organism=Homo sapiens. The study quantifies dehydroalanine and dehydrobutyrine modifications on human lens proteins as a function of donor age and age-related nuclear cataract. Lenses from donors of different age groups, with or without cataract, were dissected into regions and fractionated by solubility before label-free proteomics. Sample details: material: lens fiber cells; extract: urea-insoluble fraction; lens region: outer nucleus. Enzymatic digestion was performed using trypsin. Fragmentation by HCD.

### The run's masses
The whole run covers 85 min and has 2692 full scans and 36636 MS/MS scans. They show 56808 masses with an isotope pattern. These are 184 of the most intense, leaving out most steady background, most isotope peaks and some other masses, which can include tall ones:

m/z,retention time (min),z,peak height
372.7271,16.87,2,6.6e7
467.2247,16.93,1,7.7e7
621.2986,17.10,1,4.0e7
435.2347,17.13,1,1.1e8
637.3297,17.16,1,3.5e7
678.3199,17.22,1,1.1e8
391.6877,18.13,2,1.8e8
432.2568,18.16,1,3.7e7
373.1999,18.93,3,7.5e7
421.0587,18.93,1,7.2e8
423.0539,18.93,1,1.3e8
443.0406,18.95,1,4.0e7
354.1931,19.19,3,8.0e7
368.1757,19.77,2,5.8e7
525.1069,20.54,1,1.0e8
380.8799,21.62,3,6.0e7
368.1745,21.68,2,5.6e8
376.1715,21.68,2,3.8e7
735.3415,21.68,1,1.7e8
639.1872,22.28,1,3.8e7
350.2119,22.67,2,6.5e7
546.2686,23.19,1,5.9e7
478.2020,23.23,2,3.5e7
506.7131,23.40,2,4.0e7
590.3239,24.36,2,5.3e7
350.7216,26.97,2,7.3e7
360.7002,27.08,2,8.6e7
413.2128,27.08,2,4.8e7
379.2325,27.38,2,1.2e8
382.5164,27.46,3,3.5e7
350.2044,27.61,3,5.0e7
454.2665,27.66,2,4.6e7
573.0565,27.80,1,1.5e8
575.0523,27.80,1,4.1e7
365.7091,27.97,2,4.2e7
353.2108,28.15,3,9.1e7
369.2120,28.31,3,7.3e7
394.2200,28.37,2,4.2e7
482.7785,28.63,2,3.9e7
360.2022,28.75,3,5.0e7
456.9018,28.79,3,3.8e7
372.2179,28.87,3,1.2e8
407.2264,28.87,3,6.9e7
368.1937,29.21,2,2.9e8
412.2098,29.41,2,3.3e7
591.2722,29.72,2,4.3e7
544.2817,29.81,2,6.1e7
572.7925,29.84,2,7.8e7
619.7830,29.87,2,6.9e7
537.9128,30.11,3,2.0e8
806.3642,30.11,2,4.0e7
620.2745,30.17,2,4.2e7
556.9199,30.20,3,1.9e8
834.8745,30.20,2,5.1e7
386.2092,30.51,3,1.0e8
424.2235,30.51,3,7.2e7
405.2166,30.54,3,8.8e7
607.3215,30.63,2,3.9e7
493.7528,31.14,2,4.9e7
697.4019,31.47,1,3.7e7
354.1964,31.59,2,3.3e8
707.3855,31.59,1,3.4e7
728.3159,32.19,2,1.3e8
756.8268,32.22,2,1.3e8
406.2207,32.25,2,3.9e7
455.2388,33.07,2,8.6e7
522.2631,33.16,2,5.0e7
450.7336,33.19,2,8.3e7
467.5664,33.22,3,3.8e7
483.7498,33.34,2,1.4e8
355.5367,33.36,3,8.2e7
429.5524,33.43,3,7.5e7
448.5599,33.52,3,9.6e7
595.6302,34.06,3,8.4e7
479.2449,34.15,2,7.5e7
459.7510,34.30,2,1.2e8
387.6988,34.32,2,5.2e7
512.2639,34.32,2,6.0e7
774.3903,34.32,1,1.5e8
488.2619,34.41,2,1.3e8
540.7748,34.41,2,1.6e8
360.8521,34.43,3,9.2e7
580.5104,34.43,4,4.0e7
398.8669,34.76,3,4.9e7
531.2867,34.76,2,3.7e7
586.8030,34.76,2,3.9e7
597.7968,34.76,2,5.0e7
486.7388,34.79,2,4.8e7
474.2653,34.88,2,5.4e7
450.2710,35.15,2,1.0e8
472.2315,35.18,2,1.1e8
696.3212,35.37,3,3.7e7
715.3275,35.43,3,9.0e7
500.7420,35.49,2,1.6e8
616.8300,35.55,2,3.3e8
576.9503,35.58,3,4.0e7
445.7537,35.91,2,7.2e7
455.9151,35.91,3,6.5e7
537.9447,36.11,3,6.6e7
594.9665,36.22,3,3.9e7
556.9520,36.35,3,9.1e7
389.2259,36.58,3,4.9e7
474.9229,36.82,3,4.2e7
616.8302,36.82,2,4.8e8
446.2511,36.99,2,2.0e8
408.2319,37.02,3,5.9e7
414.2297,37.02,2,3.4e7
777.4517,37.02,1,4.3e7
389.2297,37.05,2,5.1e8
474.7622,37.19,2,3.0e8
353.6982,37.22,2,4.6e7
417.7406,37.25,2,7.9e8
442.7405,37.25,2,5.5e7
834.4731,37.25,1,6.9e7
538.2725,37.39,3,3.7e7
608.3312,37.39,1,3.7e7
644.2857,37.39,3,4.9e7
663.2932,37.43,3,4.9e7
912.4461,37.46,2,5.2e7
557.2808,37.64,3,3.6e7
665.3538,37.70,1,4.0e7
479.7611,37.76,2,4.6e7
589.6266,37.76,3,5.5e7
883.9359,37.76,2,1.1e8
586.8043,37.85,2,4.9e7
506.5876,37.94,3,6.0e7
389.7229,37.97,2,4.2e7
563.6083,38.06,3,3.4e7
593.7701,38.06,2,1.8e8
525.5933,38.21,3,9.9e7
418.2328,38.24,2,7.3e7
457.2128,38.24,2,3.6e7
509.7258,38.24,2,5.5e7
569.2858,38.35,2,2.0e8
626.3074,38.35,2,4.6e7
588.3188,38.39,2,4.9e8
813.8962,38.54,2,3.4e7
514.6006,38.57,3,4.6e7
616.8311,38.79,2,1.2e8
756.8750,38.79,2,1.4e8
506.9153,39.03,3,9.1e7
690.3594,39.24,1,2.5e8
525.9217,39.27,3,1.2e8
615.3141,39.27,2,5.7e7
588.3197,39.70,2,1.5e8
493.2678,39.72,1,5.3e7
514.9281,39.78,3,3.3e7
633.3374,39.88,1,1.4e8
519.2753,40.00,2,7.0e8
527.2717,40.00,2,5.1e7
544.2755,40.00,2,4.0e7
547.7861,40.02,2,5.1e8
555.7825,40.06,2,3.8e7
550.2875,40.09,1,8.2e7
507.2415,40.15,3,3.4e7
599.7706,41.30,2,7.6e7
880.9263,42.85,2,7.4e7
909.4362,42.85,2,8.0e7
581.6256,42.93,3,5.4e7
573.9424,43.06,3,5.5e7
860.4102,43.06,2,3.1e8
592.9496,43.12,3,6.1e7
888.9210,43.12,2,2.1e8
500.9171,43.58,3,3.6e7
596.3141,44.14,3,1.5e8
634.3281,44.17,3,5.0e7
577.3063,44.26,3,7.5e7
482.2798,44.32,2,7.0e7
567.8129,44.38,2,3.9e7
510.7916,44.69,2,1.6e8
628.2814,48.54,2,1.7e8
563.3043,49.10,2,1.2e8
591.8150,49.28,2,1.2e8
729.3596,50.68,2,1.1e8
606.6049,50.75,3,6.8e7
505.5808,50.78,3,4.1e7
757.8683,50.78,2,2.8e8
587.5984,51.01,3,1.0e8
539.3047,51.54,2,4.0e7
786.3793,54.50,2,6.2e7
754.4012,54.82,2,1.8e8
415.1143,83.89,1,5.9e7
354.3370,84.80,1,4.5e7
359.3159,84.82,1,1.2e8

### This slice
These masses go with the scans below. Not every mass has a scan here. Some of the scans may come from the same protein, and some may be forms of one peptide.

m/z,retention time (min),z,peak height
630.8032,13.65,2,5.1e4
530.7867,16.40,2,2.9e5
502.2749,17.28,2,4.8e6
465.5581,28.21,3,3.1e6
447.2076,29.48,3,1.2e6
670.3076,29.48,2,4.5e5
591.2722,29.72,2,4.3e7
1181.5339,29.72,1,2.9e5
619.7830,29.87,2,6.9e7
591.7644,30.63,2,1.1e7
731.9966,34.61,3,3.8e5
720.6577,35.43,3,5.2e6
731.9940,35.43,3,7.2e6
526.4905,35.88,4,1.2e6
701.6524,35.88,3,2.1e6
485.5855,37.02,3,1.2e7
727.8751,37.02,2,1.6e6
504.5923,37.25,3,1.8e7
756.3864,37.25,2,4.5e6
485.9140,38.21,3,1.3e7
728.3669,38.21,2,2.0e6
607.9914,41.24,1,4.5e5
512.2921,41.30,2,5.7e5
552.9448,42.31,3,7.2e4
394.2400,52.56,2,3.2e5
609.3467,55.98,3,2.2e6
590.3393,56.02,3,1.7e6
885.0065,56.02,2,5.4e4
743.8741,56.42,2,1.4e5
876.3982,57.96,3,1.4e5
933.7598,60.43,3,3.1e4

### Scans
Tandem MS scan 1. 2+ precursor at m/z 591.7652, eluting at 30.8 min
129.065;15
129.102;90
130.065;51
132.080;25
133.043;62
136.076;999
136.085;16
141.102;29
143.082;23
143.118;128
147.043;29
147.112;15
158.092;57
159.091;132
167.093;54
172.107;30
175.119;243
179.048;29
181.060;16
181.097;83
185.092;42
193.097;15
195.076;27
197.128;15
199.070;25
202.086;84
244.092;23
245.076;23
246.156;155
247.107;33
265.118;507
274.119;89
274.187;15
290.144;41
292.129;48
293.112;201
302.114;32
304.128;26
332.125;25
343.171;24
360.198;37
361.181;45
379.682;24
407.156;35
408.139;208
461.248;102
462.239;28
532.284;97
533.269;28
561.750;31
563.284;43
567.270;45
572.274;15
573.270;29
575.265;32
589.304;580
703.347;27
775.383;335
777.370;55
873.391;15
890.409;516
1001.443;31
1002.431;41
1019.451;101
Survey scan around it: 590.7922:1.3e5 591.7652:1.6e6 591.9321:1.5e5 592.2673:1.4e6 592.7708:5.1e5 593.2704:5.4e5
Suggested sequence: YQ[Deamidated]DWGATNAR - 0.99
Source protein: Gamma-crystallin D (CRYGD, P07320)
Labelled peaks: internal GA 129.065, immonium Y 136.076, y1-NH3 158.092, immonium W 159.091, y1 175.119, internal Q[Deamidated]D 245.076, y2 246.156, a2 265.118, internal DW-CO 274.119, b2 293.112, internal DW 302.114, y3-NH3 343.171, y3 360.198, y7-NH3++ 379.682, b3 408.139, y4 461.248, y5 532.284, y6-NH3 572.274, y6 589.304, y7 775.383, y8-NH3 873.391, y8 890.409, y9-H2O 1001.443, y9-NH3 1002.431, y9 1019.451

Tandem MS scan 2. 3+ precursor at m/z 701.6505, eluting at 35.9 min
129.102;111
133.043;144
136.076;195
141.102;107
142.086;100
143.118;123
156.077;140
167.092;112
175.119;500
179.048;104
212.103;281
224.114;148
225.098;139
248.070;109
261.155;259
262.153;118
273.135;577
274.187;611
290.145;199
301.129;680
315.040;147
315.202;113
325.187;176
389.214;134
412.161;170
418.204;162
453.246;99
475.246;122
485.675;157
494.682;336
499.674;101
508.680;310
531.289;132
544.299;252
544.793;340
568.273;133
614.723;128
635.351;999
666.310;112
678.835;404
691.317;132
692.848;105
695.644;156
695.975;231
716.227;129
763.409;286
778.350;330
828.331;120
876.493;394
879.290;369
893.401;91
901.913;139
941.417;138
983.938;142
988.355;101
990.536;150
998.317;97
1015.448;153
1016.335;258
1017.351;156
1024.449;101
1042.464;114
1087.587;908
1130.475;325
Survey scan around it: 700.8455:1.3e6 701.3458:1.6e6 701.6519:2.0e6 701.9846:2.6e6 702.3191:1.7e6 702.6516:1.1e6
Suggested sequence: HYEC[Carbamidomethyl]SSDHPNLQPYLSR - 0.99
Source protein: Gamma-crystallin D (CRYGD, P07320)
Labelled peaks: immonium C(cam) 133.043, immonium Y 136.076, y1 175.119, internal PN 212.103, internal C[Carbamidomethyl]S 248.070, y2 262.153, a2 273.135, b2 301.129, internal PNL 325.187, b3-H2O 412.161, internal PNLQ 453.246, b8-H2O++ 499.674, b8++ 508.680, y9++ 544.299, y5 635.351, precursor-H2O+++ 695.644, precursor-NH3+++ 695.975, y6 763.409, y7 876.493, b7 879.290, y15-NH3++ 893.401, y15++ 901.913, y8 990.536, y9 1087.587

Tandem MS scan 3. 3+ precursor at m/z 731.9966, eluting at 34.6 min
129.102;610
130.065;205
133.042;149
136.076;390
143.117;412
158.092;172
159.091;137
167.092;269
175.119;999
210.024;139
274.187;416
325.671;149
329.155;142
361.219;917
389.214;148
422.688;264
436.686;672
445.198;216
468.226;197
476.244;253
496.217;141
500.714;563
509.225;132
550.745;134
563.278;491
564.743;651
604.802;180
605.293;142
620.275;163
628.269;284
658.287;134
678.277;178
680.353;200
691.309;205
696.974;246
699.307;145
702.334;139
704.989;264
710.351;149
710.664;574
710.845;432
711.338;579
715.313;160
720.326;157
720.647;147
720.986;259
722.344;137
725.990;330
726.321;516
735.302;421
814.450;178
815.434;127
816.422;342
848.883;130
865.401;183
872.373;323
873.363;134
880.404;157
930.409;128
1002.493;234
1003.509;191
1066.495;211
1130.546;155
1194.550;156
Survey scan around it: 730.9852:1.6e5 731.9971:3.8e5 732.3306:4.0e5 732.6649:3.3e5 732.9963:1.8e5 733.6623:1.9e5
Suggested sequence: [Carbamidomethyl]-RGDYADHQQWM[Oxidation]GLSDSVR - 0.15; RGDYAD[Carbamidomethyl]HQQWM[Oxidation]GLSDSVR - 0.10; RGD[Carbamidomethyl]YADHQQWM[Oxidation]GLSDSVR - 0.05
The site of the modification is ambiguous.
Source protein: Gamma-crystallin D (CRYGD, P07320), if the peptide is right
Labelled peaks under the best match: immonium Y 136.076, y1-NH3 158.092, immonium W 159.091, y1 175.119, y2 274.187, y3 361.219, b7++ 436.686, y4 476.244, b8++ 500.714, y5 563.278, b9++ 564.743, b5 620.275, precursor-CH4SO+++ 710.664, precursor-H2O+++ 725.990, precursor-NH3+++ 726.321, b6 735.302, y8-CH4SO 816.422, y9-CH4SO 1002.493, y9 1066.495, y10 1194.550

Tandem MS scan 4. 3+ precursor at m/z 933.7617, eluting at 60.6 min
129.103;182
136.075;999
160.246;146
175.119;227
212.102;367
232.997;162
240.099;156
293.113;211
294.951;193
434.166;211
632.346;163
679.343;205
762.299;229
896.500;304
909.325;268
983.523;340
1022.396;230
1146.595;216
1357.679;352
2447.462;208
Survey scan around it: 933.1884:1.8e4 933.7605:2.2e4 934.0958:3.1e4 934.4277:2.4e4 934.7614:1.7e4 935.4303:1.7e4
Suggested sequence: [Carbamidomethyl]-VDSGC[Carbamidomethyl]WM[Oxidation]LYEQPNYSGLQYFLR - 0.35
Source protein: Gamma-crystallin D (CRYGD, P07320), if the peptide is right
Labelled peaks: a1 129.103, immonium Y 136.075, y1 175.119, internal PN 212.102, internal YE 293.113, y11++ 679.343, b6 762.299, y7 896.500, b7 909.325, y8 983.523, b8 1022.396, y9 1146.595, y11 1357.679

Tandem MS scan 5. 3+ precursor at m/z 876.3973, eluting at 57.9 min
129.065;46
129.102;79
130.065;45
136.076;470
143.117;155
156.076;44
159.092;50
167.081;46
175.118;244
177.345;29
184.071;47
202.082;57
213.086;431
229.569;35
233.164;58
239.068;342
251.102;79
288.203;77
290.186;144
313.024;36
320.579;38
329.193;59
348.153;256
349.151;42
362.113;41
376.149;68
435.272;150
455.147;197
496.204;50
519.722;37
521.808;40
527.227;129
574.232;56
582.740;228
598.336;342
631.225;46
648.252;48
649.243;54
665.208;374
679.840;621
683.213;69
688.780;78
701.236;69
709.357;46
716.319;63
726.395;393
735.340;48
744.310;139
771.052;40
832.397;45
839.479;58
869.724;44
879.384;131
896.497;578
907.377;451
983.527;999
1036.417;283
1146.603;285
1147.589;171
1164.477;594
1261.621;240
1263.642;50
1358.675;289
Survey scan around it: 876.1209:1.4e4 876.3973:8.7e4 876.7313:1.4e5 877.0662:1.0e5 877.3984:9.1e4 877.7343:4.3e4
Suggested sequence: DSGC[Carbamidomethyl]WMLYEQPNYSGLQYFLR - 0.90
Source protein: Gamma-crystallin D (CRYGD, P07320)
Labelled peaks: immonium Y 136.076, immonium W 159.092, y1 175.118, y2 288.203, y3 435.272, y4 598.336, y5 726.395, y6 839.479, y7 896.497, y8 983.527, y9 1146.603

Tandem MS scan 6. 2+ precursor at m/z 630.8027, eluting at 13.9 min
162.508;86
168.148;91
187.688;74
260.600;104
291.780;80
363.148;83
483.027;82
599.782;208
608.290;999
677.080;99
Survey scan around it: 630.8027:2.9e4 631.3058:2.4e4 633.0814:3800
Suggested sequence: none found

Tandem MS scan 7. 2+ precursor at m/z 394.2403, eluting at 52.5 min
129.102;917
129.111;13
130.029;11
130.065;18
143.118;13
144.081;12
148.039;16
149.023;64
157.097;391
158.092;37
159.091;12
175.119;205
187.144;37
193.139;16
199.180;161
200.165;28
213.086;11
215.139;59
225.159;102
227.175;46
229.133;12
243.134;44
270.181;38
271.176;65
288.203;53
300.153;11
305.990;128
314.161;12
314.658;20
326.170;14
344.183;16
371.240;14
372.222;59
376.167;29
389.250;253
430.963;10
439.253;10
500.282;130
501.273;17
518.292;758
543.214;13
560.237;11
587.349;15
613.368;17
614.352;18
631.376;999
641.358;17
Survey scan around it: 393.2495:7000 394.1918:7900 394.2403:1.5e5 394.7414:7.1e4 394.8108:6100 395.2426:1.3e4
Suggested sequence: [Carbamidomethyl]-VLEGKGK - 0.45; [Carbamidomethyl]-VLGEKGK - 0.15
The peaks leave doubt about the order of one residue pair.
Labelled peaks under the best match: a1 129.102, b1 157.097, internal LE-CO 215.139, internal LE 243.134, b2 270.181, internal LEG 300.153, y4-H2O 371.240, y4-NH3 372.222, y4 389.250, y5-H2O 500.282, y5 518.292, y6-H2O 613.368, y6-NH3 614.352, y6 631.376, b6 641.358

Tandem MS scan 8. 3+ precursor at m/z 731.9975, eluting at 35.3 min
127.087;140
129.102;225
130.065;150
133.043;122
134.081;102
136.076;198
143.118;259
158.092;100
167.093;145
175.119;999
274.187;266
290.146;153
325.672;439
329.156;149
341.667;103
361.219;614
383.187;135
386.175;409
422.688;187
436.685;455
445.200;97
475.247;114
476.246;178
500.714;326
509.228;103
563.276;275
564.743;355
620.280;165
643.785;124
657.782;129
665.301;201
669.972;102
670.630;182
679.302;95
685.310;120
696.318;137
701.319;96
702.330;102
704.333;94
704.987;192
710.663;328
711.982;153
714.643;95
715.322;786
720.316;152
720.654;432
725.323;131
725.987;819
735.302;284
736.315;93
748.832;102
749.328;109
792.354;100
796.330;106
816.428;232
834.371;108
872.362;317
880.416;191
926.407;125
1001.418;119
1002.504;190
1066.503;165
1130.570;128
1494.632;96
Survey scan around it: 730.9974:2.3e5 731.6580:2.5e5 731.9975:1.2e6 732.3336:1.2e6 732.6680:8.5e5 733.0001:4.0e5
Suggested sequence: [Carbamidomethyl]-RGDYADHQQWM[Oxidation]GLSDSVR - 0.60; RGD[Carbamidomethyl]YADHQQWM[Oxidation]GLSDSVR - 0.10
The site of the modification is ambiguous.
Source protein: Gamma-crystallin D (CRYGD, P07320), if the peptide is right
Labelled peaks under the best match: immonium Y 136.076, y1-NH3 158.092, y1 175.119, y2 274.187, y3 361.219, b3 386.175, b7++ 436.685, y4 476.246, b8++ 500.714, y5 563.276, b9++ 564.743, b5 620.280, b10++ 657.782, precursor-CH4SO+++ 710.663, precursor-H2O+++ 725.987, b6 735.302, b7 872.362, y8 880.416, b17-H2O++ 1001.418, y9-CH4SO 1002.504, y9 1066.503

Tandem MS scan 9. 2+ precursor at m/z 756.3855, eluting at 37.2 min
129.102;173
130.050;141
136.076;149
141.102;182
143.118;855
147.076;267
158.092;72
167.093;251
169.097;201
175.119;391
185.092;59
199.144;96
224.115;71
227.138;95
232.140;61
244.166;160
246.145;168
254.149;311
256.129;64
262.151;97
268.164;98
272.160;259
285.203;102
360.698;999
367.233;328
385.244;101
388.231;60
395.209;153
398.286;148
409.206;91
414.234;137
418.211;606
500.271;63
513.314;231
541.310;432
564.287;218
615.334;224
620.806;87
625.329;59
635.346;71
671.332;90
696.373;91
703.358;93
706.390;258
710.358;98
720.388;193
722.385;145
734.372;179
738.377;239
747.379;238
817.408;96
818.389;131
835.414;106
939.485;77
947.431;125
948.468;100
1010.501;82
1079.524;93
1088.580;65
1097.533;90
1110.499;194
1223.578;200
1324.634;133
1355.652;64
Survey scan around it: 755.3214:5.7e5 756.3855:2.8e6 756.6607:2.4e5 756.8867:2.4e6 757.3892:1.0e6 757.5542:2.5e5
Suggested sequence: [Carbamidomethyl]-ITLYEDRGFQGR - 0.85
Source protein: Gamma-crystallin D (CRYGD, P07320)
Labelled peaks: immonium Y 136.076, a1 143.118, y1-NH3 158.092, y1 175.119, y2 232.140, a2 244.166, b2-H2O 254.149, b2 272.160, y6++ 360.698, b3-H2O 367.233, b3 385.244, y7-H2O++ 409.206, y7++ 418.211, y5 564.287, y10++ 620.806, y11++ 671.332, y6-NH3 703.358, y6 720.388, precursor-H2O++ 747.379, y7-H2O 817.408, y7-NH3 818.389, y7 835.414, y8-NH3 947.431, y9-NH3 1110.499, y10-NH3 1223.578, y11-NH3 1324.634

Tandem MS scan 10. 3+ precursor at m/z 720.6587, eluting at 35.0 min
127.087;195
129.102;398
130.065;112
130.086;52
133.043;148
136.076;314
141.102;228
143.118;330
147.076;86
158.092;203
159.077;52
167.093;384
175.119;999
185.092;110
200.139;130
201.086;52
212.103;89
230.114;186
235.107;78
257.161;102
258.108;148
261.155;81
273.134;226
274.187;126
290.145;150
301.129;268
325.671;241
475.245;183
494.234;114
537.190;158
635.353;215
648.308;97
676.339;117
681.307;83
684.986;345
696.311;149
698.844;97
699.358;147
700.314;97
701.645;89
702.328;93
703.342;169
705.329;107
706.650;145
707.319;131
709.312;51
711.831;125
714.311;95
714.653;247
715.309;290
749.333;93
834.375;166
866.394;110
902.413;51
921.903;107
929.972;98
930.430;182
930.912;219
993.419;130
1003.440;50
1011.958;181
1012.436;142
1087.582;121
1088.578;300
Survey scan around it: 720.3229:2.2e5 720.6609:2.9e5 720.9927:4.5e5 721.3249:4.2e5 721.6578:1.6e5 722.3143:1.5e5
Suggested sequence: HYEC[Carbamidomethyl]SSDH[Carbamidomethyl]PNLQPYLSR - 0.30; HYEC[Carbamidomethyl]SSD[Carbamidomethyl]HPNLQPYLSR - 0.05
The site of the modification is ambiguous.
Source protein: Gamma-crystallin D (CRYGD, P07320), if the peptide is right
Labelled peaks under the best match: immonium C(cam) 133.043, immonium Y 136.076, y1-NH3 158.092, y1 175.119, a2 273.134, b2 301.129, b8++ 537.190, y5 635.353, y11++ 698.844, precursor-H2O+++ 714.653, y15-NH3++ 921.903, y15++ 930.430, b16++ 993.419, y16-NH3++ 1003.440, y16++ 1011.958, y9 1087.582

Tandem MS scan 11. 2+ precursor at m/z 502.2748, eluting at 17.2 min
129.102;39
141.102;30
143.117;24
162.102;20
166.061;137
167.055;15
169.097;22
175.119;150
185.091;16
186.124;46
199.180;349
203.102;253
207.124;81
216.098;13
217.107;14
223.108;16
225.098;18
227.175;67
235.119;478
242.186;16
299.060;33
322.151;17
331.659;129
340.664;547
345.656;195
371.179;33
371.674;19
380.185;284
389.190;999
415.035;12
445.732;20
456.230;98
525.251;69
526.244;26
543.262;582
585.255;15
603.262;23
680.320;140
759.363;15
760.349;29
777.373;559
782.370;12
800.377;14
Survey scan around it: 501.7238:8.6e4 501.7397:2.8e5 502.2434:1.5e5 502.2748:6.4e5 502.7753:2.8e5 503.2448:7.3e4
Suggested sequence: LIPHSGSHR - 0.99
Source protein: Gamma-crystallin D (CRYGD, P07320)
Labelled peaks: y1 175.119, a2 199.180, internal PH-CO 207.124, internal HS 225.098, b2 227.175, internal PH 235.119, internal PHS 322.151, y6-H2O++ 331.659, y6++ 340.664, y7-H2O++ 380.185, y7++ 389.190, y8++ 445.732, y4 456.230, y5-H2O 525.251, y5 543.262, internal PHSGSH 603.262, y6 680.320, y7-H2O 759.363, y7-NH3 760.349, y7 777.373

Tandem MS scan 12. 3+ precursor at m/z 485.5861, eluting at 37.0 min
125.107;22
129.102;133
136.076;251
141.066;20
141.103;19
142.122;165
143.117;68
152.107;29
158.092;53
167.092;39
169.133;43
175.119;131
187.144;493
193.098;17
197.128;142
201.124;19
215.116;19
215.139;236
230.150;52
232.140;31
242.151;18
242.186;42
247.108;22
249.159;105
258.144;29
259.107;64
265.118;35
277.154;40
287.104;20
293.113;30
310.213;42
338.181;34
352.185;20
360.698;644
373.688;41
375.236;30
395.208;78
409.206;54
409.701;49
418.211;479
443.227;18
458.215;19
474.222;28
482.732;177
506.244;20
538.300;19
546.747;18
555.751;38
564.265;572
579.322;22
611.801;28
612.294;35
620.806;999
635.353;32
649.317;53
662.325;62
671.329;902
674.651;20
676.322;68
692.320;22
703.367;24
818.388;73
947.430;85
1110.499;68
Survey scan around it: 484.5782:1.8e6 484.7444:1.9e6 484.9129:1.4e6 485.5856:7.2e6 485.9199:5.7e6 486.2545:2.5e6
Relative to scan 9, the neutral mass is about 57.02 Da lighter. Shared peaks include that scan's y1, y2, y6++, y7++, y10++ and y11++. Moved by the same mass: that scan's b2 to 215.139.
Suggested sequence: ITLYEDRGFQGR - 0.99
Source protein: Gamma-crystallin D (CRYGD, P07320)
Labelled peaks: immonium Y 136.076, y1-NH3 158.092, y1 175.119, a2 187.144, b2-H2O 197.128, y2-NH3 215.116, b2 215.139, y2 232.140, internal LY-CO 249.159, internal YE-CO 265.118, internal LY 277.154, internal YE 293.113, b3-H2O 310.213, y6-NH3++ 352.185, y6++ 360.698, y7-H2O++ 409.206, y7-NH3++ 409.701, y7++ 418.211, y8-NH3++ 474.222, y8++ 482.732, y9-NH3++ 555.751, y9++ 564.265, y10-H2O++ 611.801, y10++ 620.806, y11-H2O++ 662.325, y11++ 671.329, y6-NH3 703.367, y7-NH3 818.388, y8-NH3 947.430, y9-NH3 1110.499

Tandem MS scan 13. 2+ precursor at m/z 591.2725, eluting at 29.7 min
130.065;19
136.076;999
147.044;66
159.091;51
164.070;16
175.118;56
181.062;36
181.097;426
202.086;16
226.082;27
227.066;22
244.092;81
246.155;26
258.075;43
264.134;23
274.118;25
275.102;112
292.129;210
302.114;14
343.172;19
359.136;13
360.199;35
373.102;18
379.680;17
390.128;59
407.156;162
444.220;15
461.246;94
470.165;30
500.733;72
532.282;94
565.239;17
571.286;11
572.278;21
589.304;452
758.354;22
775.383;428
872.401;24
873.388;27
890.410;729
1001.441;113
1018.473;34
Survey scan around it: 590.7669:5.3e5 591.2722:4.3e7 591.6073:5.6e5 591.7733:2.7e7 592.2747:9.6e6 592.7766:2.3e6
Relative to scan 1, this peptide measures about 0.99 Da lighter. Shared peaks include scan 1's y1, y2, y3, y4, y5, y6, y7 and y8. Moved by the same mass: that scan's b2 to 292.129, b3 to 407.156, y9 to 1018.473.
Suggested sequence: YQDWGATNAR - 0.99
Source protein: Gamma-crystallin D (CRYGD, P07320)
Labelled peaks: immonium Y 136.076, immonium W 159.091, y1 175.118, internal QD 244.092, y2 246.155, a2 264.134, b2-H2O 274.118, b2-NH3 275.102, b2 292.129, internal DW 302.114, y3-NH3 343.172, internal DWG 359.136, y3 360.199, y7-NH3++ 379.680, b3-NH3 390.128, b3 407.156, y4-NH3 444.220, y4 461.246, y9-H2O++ 500.733, y5 532.282, y6-NH3 572.278, y6 589.304, y7-NH3 758.354, y7 775.383, y8-H2O 872.401, y8-NH3 873.388, y8 890.410, y9-NH3 1001.441, y9 1018.473

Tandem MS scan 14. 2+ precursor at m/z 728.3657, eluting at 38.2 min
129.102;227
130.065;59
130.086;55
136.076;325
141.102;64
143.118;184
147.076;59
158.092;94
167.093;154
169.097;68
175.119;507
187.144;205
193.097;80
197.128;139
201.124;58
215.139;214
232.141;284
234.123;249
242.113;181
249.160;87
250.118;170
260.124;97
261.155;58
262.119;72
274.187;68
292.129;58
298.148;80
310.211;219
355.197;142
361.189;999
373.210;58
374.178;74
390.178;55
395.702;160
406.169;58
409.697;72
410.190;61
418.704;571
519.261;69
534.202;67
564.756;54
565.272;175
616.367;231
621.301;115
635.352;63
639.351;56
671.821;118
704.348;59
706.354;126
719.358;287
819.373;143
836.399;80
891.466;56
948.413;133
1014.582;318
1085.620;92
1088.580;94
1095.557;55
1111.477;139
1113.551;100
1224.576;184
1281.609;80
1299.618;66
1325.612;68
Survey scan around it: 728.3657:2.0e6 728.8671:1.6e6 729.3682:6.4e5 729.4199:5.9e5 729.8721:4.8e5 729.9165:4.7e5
Against scan 12, the neutral mass is about 0.98 Da heavier. The peaks in common include that scan's b2, y1 and y2. Moved by the same mass, divided by the ion's charge: that scan's y7++ to 418.704, y9++ to 564.756, y10++ to 621.301, y11++ to 671.821.
Suggested sequence: ITLYEDRGFQ[Deamidated]GR - 0.90
Source protein: Gamma-crystallin D (CRYGD, P07320)
Labelled peaks: immonium Y 136.076, y1-NH3 158.092, y1 175.119, a2 187.144, b2-H2O 197.128, b2 215.139, y2 232.141, b3-H2O 310.211, y7-H2O++ 409.697, y7-NH3++ 410.190, y7++ 418.704, y9++ 564.756, y5 565.272, y10++ 621.301, y11++ 671.821, y6-NH3 704.348, precursor-H2O++ 719.358, y7-NH3 819.373, y7 836.399, y8-NH3 948.413, y9-NH3 1111.477, b11 1281.609, y11-NH3 1325.612

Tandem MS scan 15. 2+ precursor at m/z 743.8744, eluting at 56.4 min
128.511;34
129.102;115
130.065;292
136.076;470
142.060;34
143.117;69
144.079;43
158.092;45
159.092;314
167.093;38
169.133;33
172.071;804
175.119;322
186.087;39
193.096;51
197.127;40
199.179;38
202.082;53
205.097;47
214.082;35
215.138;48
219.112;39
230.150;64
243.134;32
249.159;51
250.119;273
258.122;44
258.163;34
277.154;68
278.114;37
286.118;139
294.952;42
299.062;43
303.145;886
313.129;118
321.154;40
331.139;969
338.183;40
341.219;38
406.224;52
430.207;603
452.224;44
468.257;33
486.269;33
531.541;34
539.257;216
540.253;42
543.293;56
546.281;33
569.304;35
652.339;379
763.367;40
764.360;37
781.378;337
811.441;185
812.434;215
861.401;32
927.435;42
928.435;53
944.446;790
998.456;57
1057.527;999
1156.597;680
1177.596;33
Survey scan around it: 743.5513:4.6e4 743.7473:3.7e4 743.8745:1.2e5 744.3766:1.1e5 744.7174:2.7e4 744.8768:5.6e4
Suggested sequence: GSWVLYELSNYR - 0.99
Source protein: Gamma-crystallin D (CRYGD, P07320)
Labelled peaks: immonium Y 136.076, y1-NH3 158.092, immonium W 159.092, y1 175.119, internal SN 202.082, internal EL-CO 215.138, internal EL 243.134, internal LY-CO 249.159, internal NY-CO 250.119, internal LY 277.154, internal NY 278.114, a3 303.145, b3-H2O 313.129, y2-NH3 321.154, b3 331.139, y2 338.183, b4 430.207, y3 452.224, internal SWVL 486.269, y4 539.257, b5 543.293, y5 652.339, y6-H2O 763.367, y6-NH3 764.360, y6 781.378, y7 944.446, y8 1057.527, y9 1156.597

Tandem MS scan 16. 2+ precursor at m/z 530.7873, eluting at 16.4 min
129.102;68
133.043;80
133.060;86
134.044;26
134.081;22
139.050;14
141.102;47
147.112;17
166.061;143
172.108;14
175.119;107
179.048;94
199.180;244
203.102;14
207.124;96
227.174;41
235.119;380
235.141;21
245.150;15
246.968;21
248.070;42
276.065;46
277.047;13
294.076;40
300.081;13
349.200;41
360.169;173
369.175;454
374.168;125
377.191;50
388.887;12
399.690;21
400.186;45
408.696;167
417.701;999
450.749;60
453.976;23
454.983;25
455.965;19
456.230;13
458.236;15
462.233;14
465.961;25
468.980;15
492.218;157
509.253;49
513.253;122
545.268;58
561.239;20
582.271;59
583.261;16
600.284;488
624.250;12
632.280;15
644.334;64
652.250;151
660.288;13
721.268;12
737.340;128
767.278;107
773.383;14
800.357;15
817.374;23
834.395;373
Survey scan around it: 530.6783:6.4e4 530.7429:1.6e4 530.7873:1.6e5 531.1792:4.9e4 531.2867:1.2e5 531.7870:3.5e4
Against scan 11, the neutral mass is about 57.02 Da heavier. Recurring here: scan 11's b2 and y1. Shifted by that mass, divided by the ion's charge: that scan's y4 to 513.253, y5 to 600.284, y6 to 737.340, y6++ to 369.175, y7 to 834.395.
Suggested sequence: LIPHSGSH[Carbamidomethyl]R - 0.75
Source protein: Gamma-crystallin D (CRYGD, P07320), if the peptide is right
Labelled peaks: y1 175.119, a2 199.180, internal PH-CO 207.124, b2 227.174, internal PH 235.119, y6-H2O++ 360.169, y6++ 369.175, y7-H2O++ 408.696, y7++ 417.701, y3 456.230, y4 513.253, y5-H2O 582.271, y5-NH3 583.261, y5 600.284, internal PHSGSH[Carbamidomethyl] 660.288, y6 737.340, y7-NH3 817.374, y7 834.395

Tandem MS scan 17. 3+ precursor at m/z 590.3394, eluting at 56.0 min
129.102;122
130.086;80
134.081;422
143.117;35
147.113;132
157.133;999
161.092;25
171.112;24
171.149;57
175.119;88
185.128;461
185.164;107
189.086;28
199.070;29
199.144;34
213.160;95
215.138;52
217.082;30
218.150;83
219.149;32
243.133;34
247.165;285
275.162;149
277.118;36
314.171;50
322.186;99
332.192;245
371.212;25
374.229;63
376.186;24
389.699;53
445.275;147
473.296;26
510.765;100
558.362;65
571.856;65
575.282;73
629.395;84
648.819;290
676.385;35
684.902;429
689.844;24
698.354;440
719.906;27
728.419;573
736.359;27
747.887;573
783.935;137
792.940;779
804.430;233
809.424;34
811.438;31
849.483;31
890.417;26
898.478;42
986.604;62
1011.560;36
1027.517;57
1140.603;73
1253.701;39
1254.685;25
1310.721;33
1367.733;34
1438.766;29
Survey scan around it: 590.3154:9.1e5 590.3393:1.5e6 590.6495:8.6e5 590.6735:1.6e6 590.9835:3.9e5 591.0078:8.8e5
Suggested sequence: ALESPERPFLAILGGAK - 0.99
Source protein: Phosphoglycerate kinase 1 (PGK1, P00558)
Labelled peaks: y1-H2O 129.102, y1-NH3 130.086, internal LG-CO 143.117, y1 147.113, a2 157.133, internal LG 171.112, b2 185.128, internal ES-CO 189.086, internal ES-H2O 199.070, internal LE-CO 215.138, internal ES 217.082, y2 218.150, internal LE 243.133, b3 314.171, y4 332.192, y5 445.275, y6 558.362, y11++ 571.856, y7 629.395, y13-NH3++ 676.385, y13++ 684.902, y14-NH3++ 719.906, y14++ 728.419, y15-H2O++ 783.935, y15++ 792.940, y16++ 849.483, y10 986.604, b9 1027.517, b10 1140.603

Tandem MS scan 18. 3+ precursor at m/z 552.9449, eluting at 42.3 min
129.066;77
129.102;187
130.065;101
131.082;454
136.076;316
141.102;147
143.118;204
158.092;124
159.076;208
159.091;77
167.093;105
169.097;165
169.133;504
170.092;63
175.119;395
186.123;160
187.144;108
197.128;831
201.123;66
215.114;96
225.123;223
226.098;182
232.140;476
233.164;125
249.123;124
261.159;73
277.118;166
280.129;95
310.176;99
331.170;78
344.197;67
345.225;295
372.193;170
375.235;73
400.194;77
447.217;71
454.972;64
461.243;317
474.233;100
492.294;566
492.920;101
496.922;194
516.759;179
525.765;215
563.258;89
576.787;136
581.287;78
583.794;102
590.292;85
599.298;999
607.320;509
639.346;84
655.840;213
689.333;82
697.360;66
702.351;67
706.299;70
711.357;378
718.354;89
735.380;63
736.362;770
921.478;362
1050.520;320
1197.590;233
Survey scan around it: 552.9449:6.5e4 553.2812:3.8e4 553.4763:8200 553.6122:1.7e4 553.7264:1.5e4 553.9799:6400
Suggested sequence: [Carbamidomethyl]-LFEMTRSGAIDMTK - 0.15; LFE[Carbamidomethyl]MTRSGAIDMTK - 0.15
The site of the modification is ambiguous.
Source protein: Ankyrin-2 (ANK2, Q01484), if the peptide is right
Labelled peaks under the best match: y1-H2O 129.102, a1 143.118, y6-NH3++ 331.170, b9-H2O++ 516.759, b9++ 525.765, y5-NH3 590.292, y5 607.320, y7-NH3 718.354, y7 735.380, b9 1050.520

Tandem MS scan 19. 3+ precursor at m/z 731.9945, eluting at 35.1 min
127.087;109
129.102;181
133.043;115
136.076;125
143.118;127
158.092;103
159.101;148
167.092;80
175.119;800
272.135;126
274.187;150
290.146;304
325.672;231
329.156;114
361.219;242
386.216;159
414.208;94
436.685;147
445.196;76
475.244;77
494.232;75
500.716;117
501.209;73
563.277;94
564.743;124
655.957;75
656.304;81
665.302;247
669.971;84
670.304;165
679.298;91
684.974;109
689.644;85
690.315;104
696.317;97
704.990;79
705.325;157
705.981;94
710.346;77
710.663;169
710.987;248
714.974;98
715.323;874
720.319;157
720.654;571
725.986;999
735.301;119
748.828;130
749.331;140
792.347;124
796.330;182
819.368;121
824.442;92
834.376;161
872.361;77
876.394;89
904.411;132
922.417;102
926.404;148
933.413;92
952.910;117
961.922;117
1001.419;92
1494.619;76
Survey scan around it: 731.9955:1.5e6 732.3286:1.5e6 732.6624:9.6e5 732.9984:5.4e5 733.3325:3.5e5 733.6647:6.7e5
Suggested sequence: RGDYAD[Carbamidomethyl]HQQWM[Oxidation]GLSDSVR - 0.55; RGDYADH[Carbamidomethyl]QQWM[Oxidation]GLSDSVR - 0.10
The site of the modification is ambiguous.
Source protein: Gamma-crystallin D (CRYGD, P07320), if the peptide is right
Labelled peaks under the best match: immonium Y 136.076, y1-NH3 158.092, y1 175.119, y2 274.187, b3 329.156, y3 361.219, b7++ 436.685, b8++ 500.716, y5 563.277, b9++ 564.743, precursor-CH4SO+++ 710.663, precursor-H2O+++ 725.986, b6 735.301, b7 872.361, y15++ 933.413, b17-H2O++ 1001.419

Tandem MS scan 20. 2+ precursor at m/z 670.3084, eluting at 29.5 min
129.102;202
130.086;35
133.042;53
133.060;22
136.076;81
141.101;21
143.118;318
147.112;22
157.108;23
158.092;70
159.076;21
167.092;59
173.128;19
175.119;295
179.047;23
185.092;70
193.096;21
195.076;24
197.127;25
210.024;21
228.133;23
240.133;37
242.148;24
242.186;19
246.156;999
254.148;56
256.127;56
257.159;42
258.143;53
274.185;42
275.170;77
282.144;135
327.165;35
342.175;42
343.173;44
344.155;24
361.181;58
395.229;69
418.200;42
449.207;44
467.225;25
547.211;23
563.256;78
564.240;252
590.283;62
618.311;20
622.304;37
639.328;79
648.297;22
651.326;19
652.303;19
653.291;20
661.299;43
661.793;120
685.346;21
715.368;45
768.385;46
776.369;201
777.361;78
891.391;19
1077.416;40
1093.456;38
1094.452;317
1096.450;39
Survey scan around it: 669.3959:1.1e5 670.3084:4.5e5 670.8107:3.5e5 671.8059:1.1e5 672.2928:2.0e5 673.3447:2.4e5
Suggested sequence: RYQ[Deamidated]DWGATN[Deamidated]AR - 0.95
Source protein: Gamma-crystallin D (CRYGD, P07320)
Labelled peaks: immonium Y 136.076, y1-H2O 157.108, y1-NH3 158.092, y1 175.119, y2 246.156, y3-H2O 343.173, y3-NH3 344.155, y3 361.181, b3 449.207, b4-NH3 547.211, b4 564.240, y6 590.283, precursor-H2O++ 661.299, precursor-NH3++ 661.793, y7 776.369, y8 891.391, b9-NH3 1077.416, b9 1094.452

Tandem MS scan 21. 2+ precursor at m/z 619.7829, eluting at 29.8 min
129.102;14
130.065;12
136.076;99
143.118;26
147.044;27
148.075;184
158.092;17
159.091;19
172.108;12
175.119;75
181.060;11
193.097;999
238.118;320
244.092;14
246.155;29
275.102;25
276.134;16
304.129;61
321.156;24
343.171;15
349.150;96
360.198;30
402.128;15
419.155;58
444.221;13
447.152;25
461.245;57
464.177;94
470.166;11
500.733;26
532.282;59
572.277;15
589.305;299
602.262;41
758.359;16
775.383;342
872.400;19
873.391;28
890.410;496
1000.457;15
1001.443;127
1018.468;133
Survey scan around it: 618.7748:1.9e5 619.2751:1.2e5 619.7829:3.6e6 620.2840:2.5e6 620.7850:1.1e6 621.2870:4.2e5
Compared with scan 13, the neutral mass is about 57.02 Da heavier. Shared peaks include scan 13's y2, y3, y4, y5, y6, y7, y8 and y9. Shifted by that mass: that scan's b2 to 349.150, b3 to 464.177.
Suggested sequence: [Carbamidomethyl]-YQDWGATNAR - 0.75
Source protein: Gamma-crystallin D (CRYGD, P07320), if the peptide is right
Labelled peaks: immonium Y 136.076, y1-NH3 158.092, immonium W 159.091, y1 175.119, a1 193.097, internal QD 244.092, y2 246.155, a2 321.156, y3-NH3 343.171, b2 349.150, y3 360.198, y4-NH3 444.221, b3-NH3 447.152, y4 461.245, b3 464.177, y9-H2O++ 500.733, y5 532.282, y6-NH3 572.277, y6 589.305, y7-NH3 758.359, y7 775.383, y8-H2O 872.400, y8-NH3 873.391, y8 890.410, y9-H2O 1000.457, y9-NH3 1001.443, y9 1018.468

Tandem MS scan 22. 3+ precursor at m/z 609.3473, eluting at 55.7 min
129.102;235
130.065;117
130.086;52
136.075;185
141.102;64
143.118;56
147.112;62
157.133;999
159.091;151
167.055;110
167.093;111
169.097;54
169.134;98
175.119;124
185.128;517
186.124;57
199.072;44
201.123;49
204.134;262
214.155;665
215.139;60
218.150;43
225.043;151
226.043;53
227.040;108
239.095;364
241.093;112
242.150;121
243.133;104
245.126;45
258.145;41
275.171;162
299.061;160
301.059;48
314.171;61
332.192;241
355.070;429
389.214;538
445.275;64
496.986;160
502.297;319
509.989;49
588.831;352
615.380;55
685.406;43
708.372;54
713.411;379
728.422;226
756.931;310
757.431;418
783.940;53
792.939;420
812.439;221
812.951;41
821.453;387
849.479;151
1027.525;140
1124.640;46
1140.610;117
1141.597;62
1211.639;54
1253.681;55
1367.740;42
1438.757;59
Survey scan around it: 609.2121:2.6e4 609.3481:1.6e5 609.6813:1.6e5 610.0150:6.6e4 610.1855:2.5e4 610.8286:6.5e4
Suggested sequence: none found

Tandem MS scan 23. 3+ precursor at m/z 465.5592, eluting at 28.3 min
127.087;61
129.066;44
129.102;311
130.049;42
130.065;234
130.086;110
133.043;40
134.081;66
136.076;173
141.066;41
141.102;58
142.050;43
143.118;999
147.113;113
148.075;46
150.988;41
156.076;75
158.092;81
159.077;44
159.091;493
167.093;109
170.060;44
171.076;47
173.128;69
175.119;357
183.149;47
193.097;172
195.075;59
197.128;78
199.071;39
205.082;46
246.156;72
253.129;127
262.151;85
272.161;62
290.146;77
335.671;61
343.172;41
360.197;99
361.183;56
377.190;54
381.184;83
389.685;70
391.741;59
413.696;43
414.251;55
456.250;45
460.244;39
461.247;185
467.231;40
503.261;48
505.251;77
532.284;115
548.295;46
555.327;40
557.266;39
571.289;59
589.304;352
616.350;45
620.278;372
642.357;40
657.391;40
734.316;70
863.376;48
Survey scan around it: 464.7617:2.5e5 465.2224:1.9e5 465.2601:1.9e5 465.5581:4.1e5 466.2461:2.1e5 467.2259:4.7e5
Relative to scan 13, the neutral mass is about 213.13 Da heavier. Shared peaks include scan 13's y1, y2, y3, y4, y5 and y6. Shifted by that mass: that scan's b2 to 505.251 (b3 here), b3 to 620.278 (b4 here).
Suggested sequence: [Carbamidomethyl]-RYQDWGATNAR - 0.70
Source protein: Gamma-crystallin D (CRYGD, P07320), if the peptide is right
Labelled peaks: immonium Y 136.076, y1-NH3 158.092, immonium W 159.091, y1 175.119, y2 246.156, b3++ 253.129, y3-NH3 343.172, y3 360.197, b2 377.190, y4 461.247, b3 505.251, y5 532.284, y6-H2O 571.289, y6 589.304, b4 620.278, b6 863.376

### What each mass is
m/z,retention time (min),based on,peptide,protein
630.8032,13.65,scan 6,unknown,-
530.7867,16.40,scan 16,LIPHSGSH[Carbamidomethyl]R (uncertain),"CRYGD, if the peptide is right"
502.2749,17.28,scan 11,LIPHSGSHR,CRYGD
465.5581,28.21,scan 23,[Carbamidomethyl]-RYQDWGATNAR (uncertain),"CRYGD, if the peptide is right"
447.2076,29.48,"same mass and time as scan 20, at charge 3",RYQ[Deamidated]DWGATN[Deamidated]AR,CRYGD
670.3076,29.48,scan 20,RYQ[Deamidated]DWGATN[Deamidated]AR,CRYGD
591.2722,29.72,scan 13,YQDWGATNAR,CRYGD
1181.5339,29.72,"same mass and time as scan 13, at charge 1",YQDWGATNAR,CRYGD
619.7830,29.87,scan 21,[Carbamidomethyl]-YQDWGATNAR (uncertain),"CRYGD, if the peptide is right"
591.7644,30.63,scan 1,YQ[Deamidated]DWGATNAR,CRYGD
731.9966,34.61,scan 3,[Carbamidomethyl]-RGDYADHQQWM[Oxidation]GLSDSVR (only a guess),"CRYGD, if the peptide is right"
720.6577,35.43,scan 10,HYEC[Carbamidomethyl]SSDH[Carbamidomethyl]PNLQPYLSR (only a guess),"CRYGD, if the peptide is right"
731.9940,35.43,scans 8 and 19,[Carbamidomethyl]-RGDYADHQQWM[Oxidation]GLSDSVR (uncertain),"CRYGD, if the peptide is right"
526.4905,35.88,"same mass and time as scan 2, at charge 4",HYEC[Carbamidomethyl]SSDHPNLQPYLSR,CRYGD
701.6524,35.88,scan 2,HYEC[Carbamidomethyl]SSDHPNLQPYLSR,CRYGD
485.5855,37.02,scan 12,ITLYEDRGFQGR,CRYGD
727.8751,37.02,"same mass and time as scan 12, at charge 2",ITLYEDRGFQGR,CRYGD
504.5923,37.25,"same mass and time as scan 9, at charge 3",[Carbamidomethyl]-ITLYEDRGFQGR,CRYGD
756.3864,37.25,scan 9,[Carbamidomethyl]-ITLYEDRGFQGR,CRYGD
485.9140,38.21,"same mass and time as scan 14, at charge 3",ITLYEDRGFQ[Deamidated]GR,CRYGD
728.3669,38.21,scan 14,ITLYEDRGFQ[Deamidated]GR,CRYGD
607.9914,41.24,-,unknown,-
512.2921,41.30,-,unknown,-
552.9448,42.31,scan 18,[Carbamidomethyl]-LFEMTRSGAIDMTK (only a guess),"ANK2, if the peptide is right"
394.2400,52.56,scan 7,[Carbamidomethyl]-VLEGKGK (only a guess),-
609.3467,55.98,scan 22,unknown,-
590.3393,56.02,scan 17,ALESPERPFLAILGGAK,PGK1
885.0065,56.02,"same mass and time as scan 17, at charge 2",ALESPERPFLAILGGAK,PGK1
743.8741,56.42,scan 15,GSWVLYELSNYR,CRYGD
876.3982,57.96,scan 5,DSGC[Carbamidomethyl]WMLYEQPNYSGLQYFLR,CRYGD
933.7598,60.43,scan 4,[Carbamidomethyl]-VDSGC[Carbamidomethyl]WM[Oxidation]LYEQPNYSGLQYFLR (only a guess),"CRYGD, if the peptide is right"

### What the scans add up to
- Scans 1, 2, 5, 9, 11, 12, 13, 14, 15 and 20: 7 peptides of Gamma-crystallin D (CRYGD, P07320). These scans cover residues 4-32, 39-59, 81-89, 129-140 and 153-163 of its 174 residues. Scans 3, 4, 8, 10, 16, 19, 21 and 23 may belong here too.